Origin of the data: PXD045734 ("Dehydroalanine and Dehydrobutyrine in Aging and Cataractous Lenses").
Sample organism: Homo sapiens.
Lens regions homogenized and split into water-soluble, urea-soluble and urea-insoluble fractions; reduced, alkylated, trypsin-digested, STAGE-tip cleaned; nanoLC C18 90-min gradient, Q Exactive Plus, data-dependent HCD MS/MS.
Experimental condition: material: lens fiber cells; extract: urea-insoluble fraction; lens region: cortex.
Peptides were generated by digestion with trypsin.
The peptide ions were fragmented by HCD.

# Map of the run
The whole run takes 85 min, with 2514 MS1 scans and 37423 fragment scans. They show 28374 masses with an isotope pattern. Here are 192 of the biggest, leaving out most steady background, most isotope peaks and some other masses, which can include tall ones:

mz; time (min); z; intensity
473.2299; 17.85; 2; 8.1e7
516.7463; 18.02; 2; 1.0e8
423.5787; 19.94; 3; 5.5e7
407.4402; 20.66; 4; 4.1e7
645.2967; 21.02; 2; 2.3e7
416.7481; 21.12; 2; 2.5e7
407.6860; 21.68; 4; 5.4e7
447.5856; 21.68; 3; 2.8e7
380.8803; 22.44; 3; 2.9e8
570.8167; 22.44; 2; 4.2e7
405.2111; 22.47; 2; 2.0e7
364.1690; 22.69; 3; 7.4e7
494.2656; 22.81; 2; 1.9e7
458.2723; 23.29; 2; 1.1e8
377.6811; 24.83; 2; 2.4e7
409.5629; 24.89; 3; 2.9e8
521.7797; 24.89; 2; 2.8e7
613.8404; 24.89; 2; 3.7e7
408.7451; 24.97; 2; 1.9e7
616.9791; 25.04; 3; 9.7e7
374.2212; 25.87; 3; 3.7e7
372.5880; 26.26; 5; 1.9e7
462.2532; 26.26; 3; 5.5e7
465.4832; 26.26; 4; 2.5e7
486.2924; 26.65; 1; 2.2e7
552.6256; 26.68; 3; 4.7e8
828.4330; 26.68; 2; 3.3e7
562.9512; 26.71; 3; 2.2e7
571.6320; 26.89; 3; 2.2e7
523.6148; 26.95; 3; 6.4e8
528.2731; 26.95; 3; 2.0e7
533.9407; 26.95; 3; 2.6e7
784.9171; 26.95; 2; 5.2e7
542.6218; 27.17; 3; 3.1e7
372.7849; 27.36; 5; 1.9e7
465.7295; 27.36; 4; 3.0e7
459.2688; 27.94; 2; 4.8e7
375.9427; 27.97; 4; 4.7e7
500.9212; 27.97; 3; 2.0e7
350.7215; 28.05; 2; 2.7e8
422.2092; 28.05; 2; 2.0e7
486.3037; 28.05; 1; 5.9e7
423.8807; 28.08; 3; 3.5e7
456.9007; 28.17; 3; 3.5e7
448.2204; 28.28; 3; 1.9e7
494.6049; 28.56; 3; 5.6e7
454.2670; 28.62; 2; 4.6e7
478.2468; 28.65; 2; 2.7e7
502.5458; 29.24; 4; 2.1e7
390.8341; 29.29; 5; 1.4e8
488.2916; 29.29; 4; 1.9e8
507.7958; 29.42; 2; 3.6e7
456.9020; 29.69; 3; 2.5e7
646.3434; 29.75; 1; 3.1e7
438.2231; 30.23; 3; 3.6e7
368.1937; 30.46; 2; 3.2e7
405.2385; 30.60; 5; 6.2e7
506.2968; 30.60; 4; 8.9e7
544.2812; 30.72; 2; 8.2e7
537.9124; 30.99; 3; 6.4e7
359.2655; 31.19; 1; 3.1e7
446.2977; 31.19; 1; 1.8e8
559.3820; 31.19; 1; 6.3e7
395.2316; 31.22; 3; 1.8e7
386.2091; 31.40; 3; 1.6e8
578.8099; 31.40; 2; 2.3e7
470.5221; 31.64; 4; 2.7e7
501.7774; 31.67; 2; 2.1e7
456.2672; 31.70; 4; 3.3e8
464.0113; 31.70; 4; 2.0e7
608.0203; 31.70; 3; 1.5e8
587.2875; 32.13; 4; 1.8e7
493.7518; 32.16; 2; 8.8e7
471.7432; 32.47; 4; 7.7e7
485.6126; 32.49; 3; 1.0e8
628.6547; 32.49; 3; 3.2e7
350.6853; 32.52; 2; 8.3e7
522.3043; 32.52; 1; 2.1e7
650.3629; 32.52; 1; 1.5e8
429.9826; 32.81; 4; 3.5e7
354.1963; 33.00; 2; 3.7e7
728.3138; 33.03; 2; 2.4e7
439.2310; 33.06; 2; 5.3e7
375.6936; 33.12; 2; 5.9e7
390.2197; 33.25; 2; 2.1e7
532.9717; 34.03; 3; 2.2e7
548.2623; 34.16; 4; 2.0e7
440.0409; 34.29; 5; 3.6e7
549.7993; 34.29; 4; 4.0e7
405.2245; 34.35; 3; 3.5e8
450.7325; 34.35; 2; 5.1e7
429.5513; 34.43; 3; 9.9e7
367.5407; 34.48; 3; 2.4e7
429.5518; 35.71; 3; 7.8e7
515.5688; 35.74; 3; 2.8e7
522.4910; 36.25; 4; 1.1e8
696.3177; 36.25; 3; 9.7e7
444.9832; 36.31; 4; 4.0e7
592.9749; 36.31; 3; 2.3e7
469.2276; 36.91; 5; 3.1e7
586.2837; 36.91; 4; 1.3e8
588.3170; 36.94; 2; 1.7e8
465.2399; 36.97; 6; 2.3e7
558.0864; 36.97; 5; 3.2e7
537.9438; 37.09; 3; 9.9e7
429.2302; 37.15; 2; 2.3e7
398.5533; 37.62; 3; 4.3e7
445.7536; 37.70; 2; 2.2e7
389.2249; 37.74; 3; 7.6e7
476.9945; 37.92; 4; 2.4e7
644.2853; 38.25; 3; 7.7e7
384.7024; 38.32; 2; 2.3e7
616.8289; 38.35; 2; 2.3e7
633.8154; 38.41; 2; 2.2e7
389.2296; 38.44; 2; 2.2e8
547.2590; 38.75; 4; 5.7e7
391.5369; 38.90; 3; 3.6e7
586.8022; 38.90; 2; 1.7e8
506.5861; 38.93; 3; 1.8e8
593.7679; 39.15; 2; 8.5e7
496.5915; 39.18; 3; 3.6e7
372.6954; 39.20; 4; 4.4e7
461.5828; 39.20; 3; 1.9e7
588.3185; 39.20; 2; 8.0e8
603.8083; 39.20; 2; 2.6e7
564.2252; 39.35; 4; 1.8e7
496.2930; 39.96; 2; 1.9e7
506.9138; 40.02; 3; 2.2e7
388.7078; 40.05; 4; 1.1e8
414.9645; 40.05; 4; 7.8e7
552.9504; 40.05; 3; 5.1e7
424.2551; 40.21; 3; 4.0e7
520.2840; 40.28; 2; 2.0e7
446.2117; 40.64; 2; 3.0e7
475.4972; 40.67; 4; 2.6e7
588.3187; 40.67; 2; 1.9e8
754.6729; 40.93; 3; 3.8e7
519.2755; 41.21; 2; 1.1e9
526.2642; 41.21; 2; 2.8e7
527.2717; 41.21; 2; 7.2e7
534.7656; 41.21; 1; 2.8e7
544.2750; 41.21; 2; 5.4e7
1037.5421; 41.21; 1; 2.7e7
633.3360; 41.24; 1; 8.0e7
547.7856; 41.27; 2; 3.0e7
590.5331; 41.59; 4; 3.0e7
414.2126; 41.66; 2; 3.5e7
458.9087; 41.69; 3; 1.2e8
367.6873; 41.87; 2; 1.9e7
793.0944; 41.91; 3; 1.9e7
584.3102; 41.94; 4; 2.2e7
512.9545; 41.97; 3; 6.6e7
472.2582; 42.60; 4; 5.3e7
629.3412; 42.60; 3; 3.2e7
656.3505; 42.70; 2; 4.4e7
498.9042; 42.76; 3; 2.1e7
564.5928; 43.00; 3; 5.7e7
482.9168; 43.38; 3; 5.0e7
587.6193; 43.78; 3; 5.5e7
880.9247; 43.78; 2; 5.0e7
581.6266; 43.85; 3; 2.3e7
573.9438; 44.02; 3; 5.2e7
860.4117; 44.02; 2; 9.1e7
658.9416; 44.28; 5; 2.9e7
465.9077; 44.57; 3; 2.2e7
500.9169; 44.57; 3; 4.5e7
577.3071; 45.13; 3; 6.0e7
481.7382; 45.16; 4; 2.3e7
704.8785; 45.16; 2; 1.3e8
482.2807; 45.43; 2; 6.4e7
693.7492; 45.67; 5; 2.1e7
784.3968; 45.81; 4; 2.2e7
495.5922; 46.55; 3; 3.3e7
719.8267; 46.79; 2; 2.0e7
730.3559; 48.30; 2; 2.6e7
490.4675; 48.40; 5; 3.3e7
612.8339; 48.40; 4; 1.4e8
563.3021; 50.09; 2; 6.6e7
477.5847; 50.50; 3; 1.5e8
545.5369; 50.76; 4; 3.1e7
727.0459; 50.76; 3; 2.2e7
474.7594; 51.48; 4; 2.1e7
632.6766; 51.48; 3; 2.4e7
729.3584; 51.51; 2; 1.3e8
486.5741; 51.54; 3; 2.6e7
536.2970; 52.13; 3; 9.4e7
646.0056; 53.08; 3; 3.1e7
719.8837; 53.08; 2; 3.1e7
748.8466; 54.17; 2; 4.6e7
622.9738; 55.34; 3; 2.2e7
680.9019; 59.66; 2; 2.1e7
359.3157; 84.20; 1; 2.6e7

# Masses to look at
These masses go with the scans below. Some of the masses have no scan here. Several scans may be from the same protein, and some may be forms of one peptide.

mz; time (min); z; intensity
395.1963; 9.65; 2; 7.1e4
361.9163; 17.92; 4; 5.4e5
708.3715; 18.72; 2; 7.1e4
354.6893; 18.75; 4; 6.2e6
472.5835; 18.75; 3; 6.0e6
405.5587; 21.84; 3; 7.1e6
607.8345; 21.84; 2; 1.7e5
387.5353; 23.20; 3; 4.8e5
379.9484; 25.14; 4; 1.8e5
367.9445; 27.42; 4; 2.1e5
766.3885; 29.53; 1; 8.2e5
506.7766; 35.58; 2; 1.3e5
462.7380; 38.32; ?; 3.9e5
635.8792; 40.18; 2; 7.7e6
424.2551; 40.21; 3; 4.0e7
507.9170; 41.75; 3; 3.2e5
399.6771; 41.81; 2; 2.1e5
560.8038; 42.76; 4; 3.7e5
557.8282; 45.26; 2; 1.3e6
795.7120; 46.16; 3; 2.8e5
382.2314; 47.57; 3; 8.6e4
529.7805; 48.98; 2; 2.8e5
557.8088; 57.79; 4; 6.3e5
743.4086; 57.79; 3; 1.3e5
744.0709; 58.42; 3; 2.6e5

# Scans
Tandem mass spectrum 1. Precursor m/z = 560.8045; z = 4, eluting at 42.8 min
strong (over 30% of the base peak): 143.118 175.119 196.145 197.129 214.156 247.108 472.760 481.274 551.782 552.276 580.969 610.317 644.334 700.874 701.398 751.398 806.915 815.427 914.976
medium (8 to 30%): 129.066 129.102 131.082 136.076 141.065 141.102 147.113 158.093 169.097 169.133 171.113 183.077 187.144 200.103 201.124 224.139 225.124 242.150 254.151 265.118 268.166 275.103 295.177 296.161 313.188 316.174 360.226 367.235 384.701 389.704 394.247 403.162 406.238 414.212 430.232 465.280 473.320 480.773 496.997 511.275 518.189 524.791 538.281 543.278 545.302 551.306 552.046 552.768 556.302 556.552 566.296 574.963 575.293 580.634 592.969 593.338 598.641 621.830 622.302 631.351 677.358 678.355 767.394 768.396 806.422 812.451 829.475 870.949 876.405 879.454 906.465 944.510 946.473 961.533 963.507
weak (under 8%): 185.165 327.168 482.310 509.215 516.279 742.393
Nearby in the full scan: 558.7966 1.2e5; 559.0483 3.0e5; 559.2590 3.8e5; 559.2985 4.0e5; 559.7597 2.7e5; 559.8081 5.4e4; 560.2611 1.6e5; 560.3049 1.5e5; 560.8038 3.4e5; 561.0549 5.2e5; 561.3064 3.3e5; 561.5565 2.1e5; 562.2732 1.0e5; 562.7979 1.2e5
ID: QLAVAQQTLK[+57.0215]NELDRYHR
Chance of being right: 0.70
Competing matches: QLAVAQQTLKNE[+57.0215]LDRYHR 0.05; something else 0.25
These differ only in where the modification sits.
From: Filensin (BFSP1, Q12934), if the peptide is right
Fragment matches (top candidate): y1 175.119 | y4 631.351 | y4^2+ 316.174 | y6^2+ 430.232 | y9^2+ 644.334 | y10^2+ 700.874 | y11^2+ 751.398 | y12^2+ 815.427 | y13^2+ 879.454 | y14^2+ 914.976 | y14^3+ 610.317 | b2 242.150 | b3 313.188 | y1-17 158.093 | y11-18^2+ 742.393 | y12-18^2+ 806.422 | y12-17^2+ 806.915 | y13-17^2+ 870.949 | y14-17^2+ 906.465 | b2-18 224.139 | b2-17 225.124 | b3-18 295.177 | b3-17 296.161 | b4-18 394.247 | b5-18 465.280 | b6-18 593.338 | a2 214.156 | p-18^4+ 556.302 | p-17^4+ 556.552 | Y immonium 136.076

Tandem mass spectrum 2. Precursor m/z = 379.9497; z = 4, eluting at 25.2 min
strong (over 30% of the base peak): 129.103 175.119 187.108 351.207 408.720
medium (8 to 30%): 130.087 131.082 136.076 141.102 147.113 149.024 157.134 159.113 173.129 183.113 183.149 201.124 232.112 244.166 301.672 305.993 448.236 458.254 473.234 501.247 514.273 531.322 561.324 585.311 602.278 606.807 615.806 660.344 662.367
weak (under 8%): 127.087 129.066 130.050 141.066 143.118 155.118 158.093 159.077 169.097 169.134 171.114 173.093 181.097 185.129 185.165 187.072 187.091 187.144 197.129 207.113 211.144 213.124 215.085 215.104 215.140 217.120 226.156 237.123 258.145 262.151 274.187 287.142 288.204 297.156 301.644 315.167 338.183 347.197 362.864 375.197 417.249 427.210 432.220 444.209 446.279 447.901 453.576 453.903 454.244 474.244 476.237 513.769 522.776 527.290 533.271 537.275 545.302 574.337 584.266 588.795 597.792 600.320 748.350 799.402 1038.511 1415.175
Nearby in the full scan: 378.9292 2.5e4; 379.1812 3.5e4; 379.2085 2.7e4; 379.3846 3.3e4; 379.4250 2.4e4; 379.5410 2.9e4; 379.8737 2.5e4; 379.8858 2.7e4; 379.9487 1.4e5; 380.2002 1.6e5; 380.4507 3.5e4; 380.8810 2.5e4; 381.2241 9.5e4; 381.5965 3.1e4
ID: SAKGEEVDVARAER
Chance of being right: 0.99
Competing matches: nothing close
From: N(G),N(G)-dimethylarginine dimethylaminohydrolase 1 (DDAH1, O94760)
Fragment matches: y1 175.119 | y3 375.197 | y5^2+ 301.672 | y6^2+ 351.207 | y7^2+ 408.720 | y8^2+ 458.254 | y9^2+ 522.776 | y11^2+ 615.806 | y12^3+ 453.576 | b2 159.077 | b5 473.234 | b5^2+ 237.123 | b6 602.278 | b6^2+ 301.644 | y1-17 158.093 | y4-17 514.273 | y5-17 585.311 | y7-17 799.402 | y9-18^2+ 513.769 | y11-18^2+ 606.807 | b2-18 141.066 | b6-18 584.266 | a2 131.082 | internal VA-28 143.118 | internal VA 171.114 | internal GE 187.072 | internal VD-28 187.108 | internal VD 215.104 | internal KGE-18 297.156 | internal KGE 315.167 | internal KGEE 444.209

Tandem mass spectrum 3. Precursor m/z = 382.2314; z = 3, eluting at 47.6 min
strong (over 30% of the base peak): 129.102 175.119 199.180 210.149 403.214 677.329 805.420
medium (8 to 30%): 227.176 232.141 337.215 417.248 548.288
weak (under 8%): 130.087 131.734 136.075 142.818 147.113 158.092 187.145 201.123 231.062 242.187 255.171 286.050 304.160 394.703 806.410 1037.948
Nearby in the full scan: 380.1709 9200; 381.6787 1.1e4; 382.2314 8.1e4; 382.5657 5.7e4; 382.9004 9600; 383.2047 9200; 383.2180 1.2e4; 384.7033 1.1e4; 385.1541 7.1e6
ID: LLLKEMLER
Chance of being right: 0.99
Competing matches: nothing close
From: Filensin (BFSP1, Q12934)
Fragment matches: y1 175.119 | y2 304.160 | y3 417.248 | y4 548.288 | y5 677.329 | y6 805.420 | y6^2+ 403.214 | b2 227.176 | y1-17 158.092 | y6-17^2+ 394.703 | a2 199.180 | internal LK 242.187

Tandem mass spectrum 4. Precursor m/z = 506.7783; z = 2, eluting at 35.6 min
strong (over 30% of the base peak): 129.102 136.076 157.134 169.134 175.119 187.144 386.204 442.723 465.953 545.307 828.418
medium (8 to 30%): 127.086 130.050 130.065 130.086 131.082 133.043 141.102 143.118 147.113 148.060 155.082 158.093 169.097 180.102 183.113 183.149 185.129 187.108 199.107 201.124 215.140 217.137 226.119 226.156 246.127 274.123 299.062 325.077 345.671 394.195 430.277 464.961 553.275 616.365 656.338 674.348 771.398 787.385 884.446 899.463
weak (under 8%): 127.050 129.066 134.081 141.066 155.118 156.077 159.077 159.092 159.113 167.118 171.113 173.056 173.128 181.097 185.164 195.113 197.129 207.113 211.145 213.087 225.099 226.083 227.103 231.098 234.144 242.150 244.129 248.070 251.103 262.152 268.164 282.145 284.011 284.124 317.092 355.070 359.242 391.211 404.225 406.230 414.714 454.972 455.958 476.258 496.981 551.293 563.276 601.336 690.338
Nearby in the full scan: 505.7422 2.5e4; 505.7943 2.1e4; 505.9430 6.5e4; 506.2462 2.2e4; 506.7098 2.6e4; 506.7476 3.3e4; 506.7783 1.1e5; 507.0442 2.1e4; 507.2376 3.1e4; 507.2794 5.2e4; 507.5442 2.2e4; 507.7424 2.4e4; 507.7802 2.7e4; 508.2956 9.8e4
ID: LAGPEDALAR
Chance of being right: 0.99
Competing matches: nothing close
From: Filensin (BFSP1, Q12934)
Fragment matches: y1 175.119 | y3 359.242 | y4 430.277 | y5 545.307 | y6 674.348 | y7 771.398 | y7^2+ 386.204 | y8 828.418 | y8^2+ 414.714 | y9 899.463 | b2 185.129 | b3 242.150 | y1-17 158.093 | y6-18 656.338 | b2-18 167.118 | a2 157.134 | internal AGP 226.119 | internal GPE 284.124

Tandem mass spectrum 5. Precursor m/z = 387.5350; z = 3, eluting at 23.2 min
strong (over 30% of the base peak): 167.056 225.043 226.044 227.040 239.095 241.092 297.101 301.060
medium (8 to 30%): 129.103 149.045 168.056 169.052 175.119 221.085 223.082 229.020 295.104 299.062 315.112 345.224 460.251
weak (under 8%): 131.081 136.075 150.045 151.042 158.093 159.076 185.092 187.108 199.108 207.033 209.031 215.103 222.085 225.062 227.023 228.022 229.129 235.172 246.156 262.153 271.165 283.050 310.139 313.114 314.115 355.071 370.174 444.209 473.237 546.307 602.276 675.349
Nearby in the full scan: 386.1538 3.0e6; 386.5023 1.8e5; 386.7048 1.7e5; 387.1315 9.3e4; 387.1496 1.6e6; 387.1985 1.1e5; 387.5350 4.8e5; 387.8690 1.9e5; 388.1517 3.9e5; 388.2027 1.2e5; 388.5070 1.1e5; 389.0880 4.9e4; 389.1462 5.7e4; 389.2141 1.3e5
Compared with scan 2, the neutral mass is about 356.19 Da lighter. Recurring here: scan 2's b2, b5, b6 and y1.
ID: SAKGEEVDVAR
Chance of being right: 0.90
Competing matches: nothing close
From: N(G),N(G)-dimethylarginine dimethylaminohydrolase 1 (DDAH1, O94760)
Fragment matches: y1 175.119 | y2 246.156 | y3 345.224 | y4 460.251 | b2 159.076 | b5 473.237 | b6 602.276 | y1-17 158.093 | y2-17 229.129 | a2 131.081

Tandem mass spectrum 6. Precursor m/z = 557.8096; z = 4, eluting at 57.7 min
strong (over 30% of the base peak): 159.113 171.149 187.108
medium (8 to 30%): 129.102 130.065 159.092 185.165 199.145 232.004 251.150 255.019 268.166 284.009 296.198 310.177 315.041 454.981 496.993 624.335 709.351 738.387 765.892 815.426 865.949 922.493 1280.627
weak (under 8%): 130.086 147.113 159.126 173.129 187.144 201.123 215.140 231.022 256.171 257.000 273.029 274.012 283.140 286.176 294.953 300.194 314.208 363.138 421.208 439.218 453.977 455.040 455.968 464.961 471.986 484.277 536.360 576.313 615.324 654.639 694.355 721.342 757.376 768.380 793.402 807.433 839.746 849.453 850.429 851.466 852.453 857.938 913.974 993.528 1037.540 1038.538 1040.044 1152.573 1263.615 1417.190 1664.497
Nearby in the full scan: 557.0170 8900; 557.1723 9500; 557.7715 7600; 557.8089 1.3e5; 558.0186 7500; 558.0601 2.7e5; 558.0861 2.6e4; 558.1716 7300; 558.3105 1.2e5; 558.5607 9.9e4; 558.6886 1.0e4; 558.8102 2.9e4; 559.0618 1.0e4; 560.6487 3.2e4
ID: VVSVLTVLHQDWLNGKEYK
Chance of being right: 0.99
Competing matches: nothing close
From: Immunoglobulin gamma-1 heavy chain (P0DOX5) (or a close relative)
Fragment matches: y1 147.113 | y2 310.177 | y3 439.218 | y5 624.335 | y6 738.387 | y7 851.466 | y8 1037.540 | y9 1152.573 | y10 1280.627 | y11^2+ 709.351 | y12^2+ 765.892 | y13^2+ 815.426 | y14^2+ 865.949 | y15^2+ 922.493 | y15^3+ 615.324 | b2 199.145 | b3 286.176 | y1-18 129.102 | y1-17 130.086 | y3-18 421.208 | y6-17 721.342 | y10-17 1263.615 | y12-17^2+ 757.376 | y15-17^2+ 913.974 | b3-18 268.166 | a2 171.149 | internal VS-28 159.113 | internal TV-28 173.129 | internal VS 187.108 | internal LT-28 187.144 | internal TV 201.123 | internal LT 215.140 | internal LH 251.150 | internal VLT-18 296.198 | internal SVL 300.194 | internal VLT 314.208 | W immonium 159.092

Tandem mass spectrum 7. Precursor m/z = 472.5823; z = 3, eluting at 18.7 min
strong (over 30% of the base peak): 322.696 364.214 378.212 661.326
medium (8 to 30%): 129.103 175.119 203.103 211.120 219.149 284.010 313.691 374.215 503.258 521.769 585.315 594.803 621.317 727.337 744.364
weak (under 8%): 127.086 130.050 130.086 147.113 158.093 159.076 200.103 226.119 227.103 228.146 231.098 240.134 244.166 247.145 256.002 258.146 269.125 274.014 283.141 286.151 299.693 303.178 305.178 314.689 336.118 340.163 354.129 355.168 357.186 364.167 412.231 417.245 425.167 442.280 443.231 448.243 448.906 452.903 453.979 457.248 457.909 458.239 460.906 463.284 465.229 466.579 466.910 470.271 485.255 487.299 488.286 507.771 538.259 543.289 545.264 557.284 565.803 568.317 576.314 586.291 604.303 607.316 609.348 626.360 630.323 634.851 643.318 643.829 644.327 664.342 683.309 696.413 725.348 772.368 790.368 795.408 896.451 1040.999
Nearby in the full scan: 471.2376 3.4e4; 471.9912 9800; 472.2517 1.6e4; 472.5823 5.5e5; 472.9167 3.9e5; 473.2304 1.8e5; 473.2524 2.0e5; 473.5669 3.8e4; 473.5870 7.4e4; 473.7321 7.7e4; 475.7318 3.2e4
ID: ARLERQ[+0.9840]GTEAQR
Chance of being right: 0.99
Competing matches: nothing close
From: Filensin (BFSP1, Q12934)
Fragment matches: y1 175.119 | y2 303.178 | y3 374.215 | y4 503.258 | y5 604.303 | y6 661.326 | y7 790.368 | y9^2+ 538.259 | y10^2+ 594.803 | y11^3+ 448.906 | b2 228.146 | b4 470.271 | b5^2+ 313.691 | b6^2+ 378.212 | b8^2+ 457.248 | b9^2+ 521.769 | b10^2+ 557.284 | b11^2+ 621.317 | y1-17 158.093 | y2-17 286.151 | y3-17 357.186 | y5-18 586.291 | y6-18 643.318 | y8-17^2+ 465.229 | y11-17^2+ 664.342 | b2-17 211.120 | b5-17 609.348 | b5-17^2+ 305.178 | b7-17 795.408 | b8-17 896.451 | b8-18^2+ 448.243 | a4 442.280 | p-18^3+ 466.579 | p-17^3+ 466.910 | internal GT 159.076 | internal AQ 200.103 | internal TE-28 203.103 | internal TE 231.098

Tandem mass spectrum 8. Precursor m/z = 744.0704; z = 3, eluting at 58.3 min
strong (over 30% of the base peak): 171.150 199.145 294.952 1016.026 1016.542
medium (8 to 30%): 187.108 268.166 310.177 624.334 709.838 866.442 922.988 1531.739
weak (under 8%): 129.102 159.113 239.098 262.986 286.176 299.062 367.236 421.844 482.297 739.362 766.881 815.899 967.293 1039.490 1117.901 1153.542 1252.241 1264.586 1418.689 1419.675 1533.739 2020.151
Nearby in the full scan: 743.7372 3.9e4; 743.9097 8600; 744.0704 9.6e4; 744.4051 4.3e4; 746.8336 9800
ID: VVSVLTVLHQDWLN[+0.9840]GKEYK isolated at M+1
Chance of being right: 0.90
Competing matches: nothing close
From: Immunoglobulin gamma-1 heavy chain (P0DOX5) (or a close relative)
Fragment matches: y2 310.177 | y5 624.334 | y6 739.362 | y9 1153.542 | y11 1418.689 | y11^2+ 709.838 | y12 1531.739 | y13^2+ 815.899 | y14^2+ 866.442 | y15^2+ 922.988 | y17^2+ 1016.026 | b2 199.145 | b3 286.176 | y1-18 129.102 | y10-17 1264.586 | b3-18 268.166 | b4-18 367.236 | a2 171.150 | internal VS-28 159.113 | internal VS 187.108

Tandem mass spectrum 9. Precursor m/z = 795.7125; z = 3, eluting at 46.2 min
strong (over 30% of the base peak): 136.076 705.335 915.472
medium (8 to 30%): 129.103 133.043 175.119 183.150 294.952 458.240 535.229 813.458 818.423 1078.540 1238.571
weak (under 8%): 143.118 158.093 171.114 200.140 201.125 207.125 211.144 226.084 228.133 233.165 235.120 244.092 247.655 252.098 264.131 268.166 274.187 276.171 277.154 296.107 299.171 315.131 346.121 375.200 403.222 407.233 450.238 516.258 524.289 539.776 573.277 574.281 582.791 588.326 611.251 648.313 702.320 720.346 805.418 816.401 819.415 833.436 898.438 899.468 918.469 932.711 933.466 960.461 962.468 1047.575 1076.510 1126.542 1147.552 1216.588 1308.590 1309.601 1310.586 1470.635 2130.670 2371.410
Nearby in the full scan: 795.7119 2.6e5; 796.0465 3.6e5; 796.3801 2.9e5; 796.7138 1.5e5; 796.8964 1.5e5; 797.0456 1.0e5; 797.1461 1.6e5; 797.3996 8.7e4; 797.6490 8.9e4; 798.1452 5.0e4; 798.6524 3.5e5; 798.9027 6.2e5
ID: IFKGC[+57.0215]NIENAC[+57.0215]YPLGIC[+57.0215]AER
Chance of being right: 0.99
Competing matches: nothing close
From: Cytidine deaminase (CDA, P32320)
Fragment matches: y1 175.119 | y3 375.200 | y4 535.229 | y5 648.313 | y6 705.335 | y7 818.423 | y8 915.472 | y8^2+ 458.240 | y9 1078.540 | y9^2+ 539.776 | y10 1238.571 | y11 1309.601 | b6 720.346 | b7 833.436 | b8 962.468 | b9 1076.510 | b10 1147.552 | b10^2+ 574.281 | b12 1470.635 | y1-17 158.093 | y8-17 898.438 | b7-17 816.401 | a2 233.165 | internal LG-28 143.118 | internal LG 171.114 | internal PL-28 183.150 | internal NI-28 200.140 | internal PL 211.144 | internal EN-18 226.084 | internal NI 228.133 | internal EN 244.092 | internal PLG 268.166 | internal FK 276.171 | internal ENA 315.131 | internal NAC[+57.0215] 346.121 | C(cam) immonium 133.043 | Y immonium 136.076

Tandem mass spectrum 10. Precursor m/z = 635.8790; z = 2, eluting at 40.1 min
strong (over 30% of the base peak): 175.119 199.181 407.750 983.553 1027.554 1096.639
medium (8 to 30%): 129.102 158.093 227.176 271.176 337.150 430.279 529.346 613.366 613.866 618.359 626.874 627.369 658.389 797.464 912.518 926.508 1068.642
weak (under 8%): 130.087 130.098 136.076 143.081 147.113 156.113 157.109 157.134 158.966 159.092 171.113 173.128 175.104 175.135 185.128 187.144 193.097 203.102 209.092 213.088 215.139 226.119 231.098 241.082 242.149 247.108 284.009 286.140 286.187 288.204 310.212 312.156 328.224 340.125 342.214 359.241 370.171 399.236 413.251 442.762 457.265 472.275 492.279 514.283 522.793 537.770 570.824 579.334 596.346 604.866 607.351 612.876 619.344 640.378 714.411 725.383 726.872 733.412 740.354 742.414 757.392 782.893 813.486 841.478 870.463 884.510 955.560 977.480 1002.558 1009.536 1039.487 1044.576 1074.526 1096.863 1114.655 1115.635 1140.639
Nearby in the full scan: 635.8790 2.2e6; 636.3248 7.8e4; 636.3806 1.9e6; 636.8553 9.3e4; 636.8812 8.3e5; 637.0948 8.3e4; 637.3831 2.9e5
ID: LLTEREVAALR
Chance of being right: 0.99
Competing matches: nothing close
From: Filensin (BFSP1, Q12934)
Fragment matches: y1 175.119 | y2 288.204 | y3 359.241 | y4 430.279 | y5 529.346 | y6 658.389 | y7^2+ 407.750 | y8^2+ 472.275 | y9 1044.576 | y9^2+ 522.793 | y10^2+ 579.334 | b2 227.176 | b3 328.224 | b4 457.265 | b5 613.366 | b6 742.414 | b7 841.478 | b8 912.518 | b9 983.553 | b9^2+ 492.279 | b10 1096.639 | y1-18 157.109 | y1-17 158.093 | y2-17 271.176 | y3-17 342.214 | y4-17 413.251 | y6-18 640.378 | y7-17 797.464 | y7-17^2+ 399.236 | y8-17 926.508 | y9-17 1027.554 | y9-17^2+ 514.283 | y10-17 1140.639 | y10-17^2+ 570.824 | b3-18 310.212 | b5-17 596.346 | b6-17 725.383 | a2 199.181 | a6 714.411 | a7 813.486 | a9 955.560 | a10 1068.642 | p-18^2+ 626.874 | p-17^2+ 627.369 | internal AA 143.081 | internal AL-28 157.134 | internal VA 171.113 | internal AL 185.128 | internal LT-28 187.144 | internal TE-28 203.102 | internal TE-18 213.088 | internal LT 215.139 | internal TE 231.098 | internal VAA 242.149

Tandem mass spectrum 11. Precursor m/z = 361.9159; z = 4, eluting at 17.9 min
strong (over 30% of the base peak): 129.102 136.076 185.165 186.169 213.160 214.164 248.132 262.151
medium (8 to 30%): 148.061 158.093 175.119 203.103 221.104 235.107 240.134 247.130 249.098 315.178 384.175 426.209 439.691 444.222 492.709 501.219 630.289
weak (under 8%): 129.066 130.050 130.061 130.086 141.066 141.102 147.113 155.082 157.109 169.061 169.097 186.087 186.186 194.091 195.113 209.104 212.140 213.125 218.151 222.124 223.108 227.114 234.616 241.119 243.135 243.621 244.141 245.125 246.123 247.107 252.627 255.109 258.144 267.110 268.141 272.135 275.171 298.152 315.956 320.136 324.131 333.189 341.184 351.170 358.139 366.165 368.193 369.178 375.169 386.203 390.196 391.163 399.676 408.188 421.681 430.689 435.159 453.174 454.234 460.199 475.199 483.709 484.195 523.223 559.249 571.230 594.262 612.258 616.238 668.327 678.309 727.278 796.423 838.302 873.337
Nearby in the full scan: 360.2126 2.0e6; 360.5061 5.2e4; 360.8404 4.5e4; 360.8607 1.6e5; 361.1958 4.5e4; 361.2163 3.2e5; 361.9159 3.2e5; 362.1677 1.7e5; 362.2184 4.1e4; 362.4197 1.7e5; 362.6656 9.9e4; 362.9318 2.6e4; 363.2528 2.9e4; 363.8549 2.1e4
ID: no peptide assigned

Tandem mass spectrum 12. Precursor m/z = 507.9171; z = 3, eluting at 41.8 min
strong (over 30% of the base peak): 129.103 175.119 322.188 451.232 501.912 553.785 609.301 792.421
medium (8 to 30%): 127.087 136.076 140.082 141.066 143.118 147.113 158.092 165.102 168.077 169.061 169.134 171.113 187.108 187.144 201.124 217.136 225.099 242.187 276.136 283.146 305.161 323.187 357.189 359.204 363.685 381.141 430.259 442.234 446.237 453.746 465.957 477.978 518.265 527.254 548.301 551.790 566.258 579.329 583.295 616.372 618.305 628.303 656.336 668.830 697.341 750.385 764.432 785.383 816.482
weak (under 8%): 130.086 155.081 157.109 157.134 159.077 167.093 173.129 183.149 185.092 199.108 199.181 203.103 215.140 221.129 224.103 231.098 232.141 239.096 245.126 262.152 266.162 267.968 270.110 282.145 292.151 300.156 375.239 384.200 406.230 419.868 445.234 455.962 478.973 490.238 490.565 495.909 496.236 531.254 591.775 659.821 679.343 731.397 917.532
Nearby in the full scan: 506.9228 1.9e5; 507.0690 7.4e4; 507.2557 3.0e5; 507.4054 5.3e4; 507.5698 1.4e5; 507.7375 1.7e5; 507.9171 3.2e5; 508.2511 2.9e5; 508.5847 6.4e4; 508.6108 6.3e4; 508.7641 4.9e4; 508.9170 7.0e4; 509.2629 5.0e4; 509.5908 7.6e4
ID: QGTEAQ[+0.9840]RALDEFR
Chance of being right: 0.99
Competing matches: nothing close
From: Filensin (BFSP1, Q12934)
Fragment matches: y1 175.119 | y2 322.188 | y3 451.232 | y4 566.258 | y5 679.343 | y6 750.385 | y7^2+ 453.746 | y8^2+ 518.265 | y9^2+ 553.785 | y10^2+ 618.305 | y11^2+ 668.830 | y12^2+ 697.341 | y1-18 157.109 | y2-17 305.161 | y7-17^2+ 445.234 | y10-18^2+ 609.301 | y11-18^2+ 659.821 | b2-18 168.077 | b2-17 169.061 | b3-17 270.110 | b10-18^2+ 527.254 | b11-18^2+ 591.775 | a2 158.092 | p-18^3+ 501.912 | internal GT-18 141.066 | internal GT 159.077 | internal TE-28 203.103 | internal TE 231.098 | internal ALD 300.156 | internal AQ[+0.9840]R 357.189

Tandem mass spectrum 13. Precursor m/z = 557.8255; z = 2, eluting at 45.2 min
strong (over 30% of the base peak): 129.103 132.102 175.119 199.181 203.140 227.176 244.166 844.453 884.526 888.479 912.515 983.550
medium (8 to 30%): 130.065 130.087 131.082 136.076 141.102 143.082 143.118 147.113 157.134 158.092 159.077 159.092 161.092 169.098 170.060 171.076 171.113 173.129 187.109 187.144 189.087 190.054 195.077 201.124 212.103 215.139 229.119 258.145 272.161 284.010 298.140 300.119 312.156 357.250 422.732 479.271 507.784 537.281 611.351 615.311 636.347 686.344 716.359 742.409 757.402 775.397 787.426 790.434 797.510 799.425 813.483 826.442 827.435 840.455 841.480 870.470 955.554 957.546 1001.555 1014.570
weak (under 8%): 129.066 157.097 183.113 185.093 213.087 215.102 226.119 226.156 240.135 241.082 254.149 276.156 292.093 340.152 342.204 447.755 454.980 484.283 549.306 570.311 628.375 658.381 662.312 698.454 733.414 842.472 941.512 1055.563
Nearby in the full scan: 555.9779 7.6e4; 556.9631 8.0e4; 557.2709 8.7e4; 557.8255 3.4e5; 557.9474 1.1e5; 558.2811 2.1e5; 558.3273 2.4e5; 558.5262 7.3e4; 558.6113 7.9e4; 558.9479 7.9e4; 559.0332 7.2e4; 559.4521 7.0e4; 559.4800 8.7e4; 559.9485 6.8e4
Relative to scan 10, the neutral mass is about 156.11 Da lighter. Shared peaks include that scan's b2, b6, b7, b8 and b9. Moved by the same mass: that scan's y2 to 132.102 (y1 here), y3 to 203.140 (y2 here), y9 to 888.479 (y8 here).
ID: LLTEREVAAL
Chance of being right: 0.99
Competing matches: nothing close
From: Filensin (BFSP1, Q12934)
Fragment matches: y1 132.102 | y2 203.140 | y6 658.381 | y7 787.426 | y8 888.479 | y9 1001.555 | b2 227.176 | b6 742.409 | b7 841.480 | b8 912.515 | b9 983.550 | y5-18 484.283 | y8-18 870.470 | b8-18^2+ 447.755 | a2 199.181 | a7 813.483 | a9 955.554 | p-17^2+ 549.306

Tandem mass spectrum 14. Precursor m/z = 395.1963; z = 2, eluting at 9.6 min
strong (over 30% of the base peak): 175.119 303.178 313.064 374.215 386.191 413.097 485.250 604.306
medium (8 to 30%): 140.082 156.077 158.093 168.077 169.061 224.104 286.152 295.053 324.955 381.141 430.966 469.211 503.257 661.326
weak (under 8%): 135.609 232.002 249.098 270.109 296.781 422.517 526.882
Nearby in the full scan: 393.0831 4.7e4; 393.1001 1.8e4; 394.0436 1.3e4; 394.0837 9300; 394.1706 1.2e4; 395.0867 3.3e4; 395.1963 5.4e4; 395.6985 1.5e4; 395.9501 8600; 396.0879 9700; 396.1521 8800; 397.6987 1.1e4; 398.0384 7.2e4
Relative to scan 7, this peptide measures about 626.35 Da lighter. Recurring here: scan 7's y1, y2, y3, y4, y5 and y6.
ID: QGTEAQR
Chance of being right: 0.99
Competing matches: nothing close
From: Filensin (BFSP1, Q12934)
Fragment matches: y1 175.119 | y2 303.178 | y3 374.215 | y4 503.257 | y5 604.306 | y6 661.326 | y2-17 286.152 | y4-18 485.250 | b2-18 168.077 | b2-17 169.061 | b3-17 270.109 | a2 158.093 | p-18^2+ 386.191

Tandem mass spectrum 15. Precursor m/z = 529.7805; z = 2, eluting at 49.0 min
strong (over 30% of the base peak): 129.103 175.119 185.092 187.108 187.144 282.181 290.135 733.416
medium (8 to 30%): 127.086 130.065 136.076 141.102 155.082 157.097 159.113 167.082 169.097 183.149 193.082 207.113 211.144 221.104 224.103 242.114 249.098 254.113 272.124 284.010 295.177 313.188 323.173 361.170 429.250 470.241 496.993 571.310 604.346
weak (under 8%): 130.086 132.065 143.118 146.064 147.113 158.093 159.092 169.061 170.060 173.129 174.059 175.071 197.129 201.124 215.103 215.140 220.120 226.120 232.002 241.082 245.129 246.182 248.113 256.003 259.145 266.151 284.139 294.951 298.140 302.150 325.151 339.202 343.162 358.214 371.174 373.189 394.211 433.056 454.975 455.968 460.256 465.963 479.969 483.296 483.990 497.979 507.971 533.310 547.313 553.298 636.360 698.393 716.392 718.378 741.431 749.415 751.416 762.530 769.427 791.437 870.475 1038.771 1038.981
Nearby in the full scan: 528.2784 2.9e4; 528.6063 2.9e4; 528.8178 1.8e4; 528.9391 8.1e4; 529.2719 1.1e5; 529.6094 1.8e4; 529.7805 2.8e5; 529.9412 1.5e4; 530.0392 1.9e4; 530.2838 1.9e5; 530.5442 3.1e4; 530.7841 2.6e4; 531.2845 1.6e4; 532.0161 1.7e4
ID: GPSVFPLAPSS
Chance of being right: 0.99
Competing matches: nothing close
From: Immunoglobulin gamma-1 heavy chain (P0DOX5) (or a close relative)
Fragment matches: y2 193.082 | y3 290.135 | y4 361.170 | y6 571.310 | y7 718.378 | b2 155.082 | b3 242.114 | b7 698.393 | b8 769.427 | y2-18 175.071 | y3-18 272.124 | y4-18 343.162 | y6-18 553.298 | b3-18 224.103 | b4-18 323.173 | b5-18 470.241 | b8-18 751.416 | a2 127.086 | a8 741.431 | internal PLA 282.181 | internal FPL 358.214 | internal FPLA 429.250

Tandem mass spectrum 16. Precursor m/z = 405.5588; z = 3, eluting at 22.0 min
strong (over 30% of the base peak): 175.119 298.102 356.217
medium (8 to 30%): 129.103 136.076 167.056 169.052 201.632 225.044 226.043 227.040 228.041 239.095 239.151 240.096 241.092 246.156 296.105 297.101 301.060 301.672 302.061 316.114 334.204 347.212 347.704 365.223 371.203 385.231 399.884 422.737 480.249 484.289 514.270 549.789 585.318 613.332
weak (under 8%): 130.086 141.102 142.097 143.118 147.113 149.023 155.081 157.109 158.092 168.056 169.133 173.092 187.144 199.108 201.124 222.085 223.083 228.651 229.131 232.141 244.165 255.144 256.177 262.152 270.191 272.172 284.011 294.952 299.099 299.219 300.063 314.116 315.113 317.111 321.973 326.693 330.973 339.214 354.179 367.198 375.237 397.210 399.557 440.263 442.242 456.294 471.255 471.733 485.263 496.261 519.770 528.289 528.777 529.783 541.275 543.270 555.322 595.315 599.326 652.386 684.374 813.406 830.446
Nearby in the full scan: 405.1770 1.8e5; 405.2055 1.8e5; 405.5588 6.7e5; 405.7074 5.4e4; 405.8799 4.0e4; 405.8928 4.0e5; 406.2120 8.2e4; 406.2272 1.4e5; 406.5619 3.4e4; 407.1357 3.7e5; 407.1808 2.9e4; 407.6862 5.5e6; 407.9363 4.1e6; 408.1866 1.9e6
ID: VRDLEAERAR
Chance of being right: 0.99
Competing matches: nothing close
From: Filensin (BFSP1, Q12934)
Fragment matches: y1 175.119 | y2 246.156 | y3^2+ 201.632 | y5^2+ 301.672 | y7^2+ 422.737 | y8^2+ 480.249 | b2 256.177 | b3 371.203 | b4 484.289 | b5 613.332 | b6 684.374 | b7 813.406 | b8^2+ 485.263 | y1-18 157.109 | y1-17 158.092 | y2-17 229.131 | y3-17 385.231 | y4-17 514.270 | y8-17^2+ 471.733 | y9-17^2+ 549.789 | b2-17 239.151 | b3-17 354.179 | b5-18 595.315 | a4 456.294 | p-18^3+ 399.557 | p-17^3+ 399.884

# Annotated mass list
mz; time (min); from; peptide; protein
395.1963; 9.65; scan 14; QGTEAQR; BFSP1
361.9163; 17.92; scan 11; unknown; -
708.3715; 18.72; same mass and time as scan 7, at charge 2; ARLERQ[+0.9840]GTEAQR; BFSP1
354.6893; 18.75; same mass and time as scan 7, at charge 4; ARLERQ[+0.9840]GTEAQR; BFSP1
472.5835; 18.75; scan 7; ARLERQ[+0.9840]GTEAQR; BFSP1
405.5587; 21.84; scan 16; VRDLEAERAR; BFSP1
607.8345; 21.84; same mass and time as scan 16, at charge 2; VRDLEAERAR; BFSP1
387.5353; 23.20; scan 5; SAKGEEVDVAR; DDAH1
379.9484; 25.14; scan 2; SAKGEEVDVARAER; DDAH1
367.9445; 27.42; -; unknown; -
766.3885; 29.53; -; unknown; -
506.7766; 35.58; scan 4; LAGPEDALAR; BFSP1
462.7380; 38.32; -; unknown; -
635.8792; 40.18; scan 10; LLTEREVAALR; BFSP1
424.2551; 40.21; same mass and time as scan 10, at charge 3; LLTEREVAALR; BFSP1
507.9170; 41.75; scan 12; QGTEAQ[+0.9840]RALDEFR; BFSP1
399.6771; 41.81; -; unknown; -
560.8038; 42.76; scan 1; QLAVAQQTLK[+57.0215]NELDRYHR (uncertain); BFSP1, if the peptide is right
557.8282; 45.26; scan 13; LLTEREVAAL; BFSP1
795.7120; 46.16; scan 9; IFKGC[+57.0215]NIENAC[+57.0215]YPLGIC[+57.0215]AER; CDA
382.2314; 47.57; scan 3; LLLKEMLER; BFSP1
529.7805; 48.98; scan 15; GPSVFPLAPSS; Immunoglobulin gamma-1 heavy chain (P0DOX5) (or a close relative)
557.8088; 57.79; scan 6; VVSVLTVLHQDWLNGKEYK; Immunoglobulin gamma-1 heavy chain (P0DOX5) (or a close relative)
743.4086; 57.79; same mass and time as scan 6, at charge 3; VVSVLTVLHQDWLNGKEYK; Immunoglobulin gamma-1 heavy chain (P0DOX5) (or a close relative)
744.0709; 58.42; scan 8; VVSVLTVLHQDWLN[+0.9840]GKEYK isolated at M+1; Immunoglobulin gamma-1 heavy chain (P0DOX5) (or a close relative)

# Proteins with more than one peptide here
- Scans 2 and 5: 2 peptides of N(G),N(G)-dimethylarginine dimethylaminohydrolase 1 (DDAH1, O94760). These scans cover residues 32-45 of its 285 residues.
- Scans 3, 4, 7, 10, 12, 13, 14 and 16: 8 peptides of Filensin (BFSP1, Q12934). These scans cover residues 81-90, 99-124, 135-143 and 212-222 of its 665 residues. Scan 1 may belong here too.
- Scans 6, 8 and 15: 2 peptides of Immunoglobulin gamma-1 heavy chain (P0DOX5). These scans cover residues 124-134 and 304-322 of its 449 residues. Each could also come from a close relative.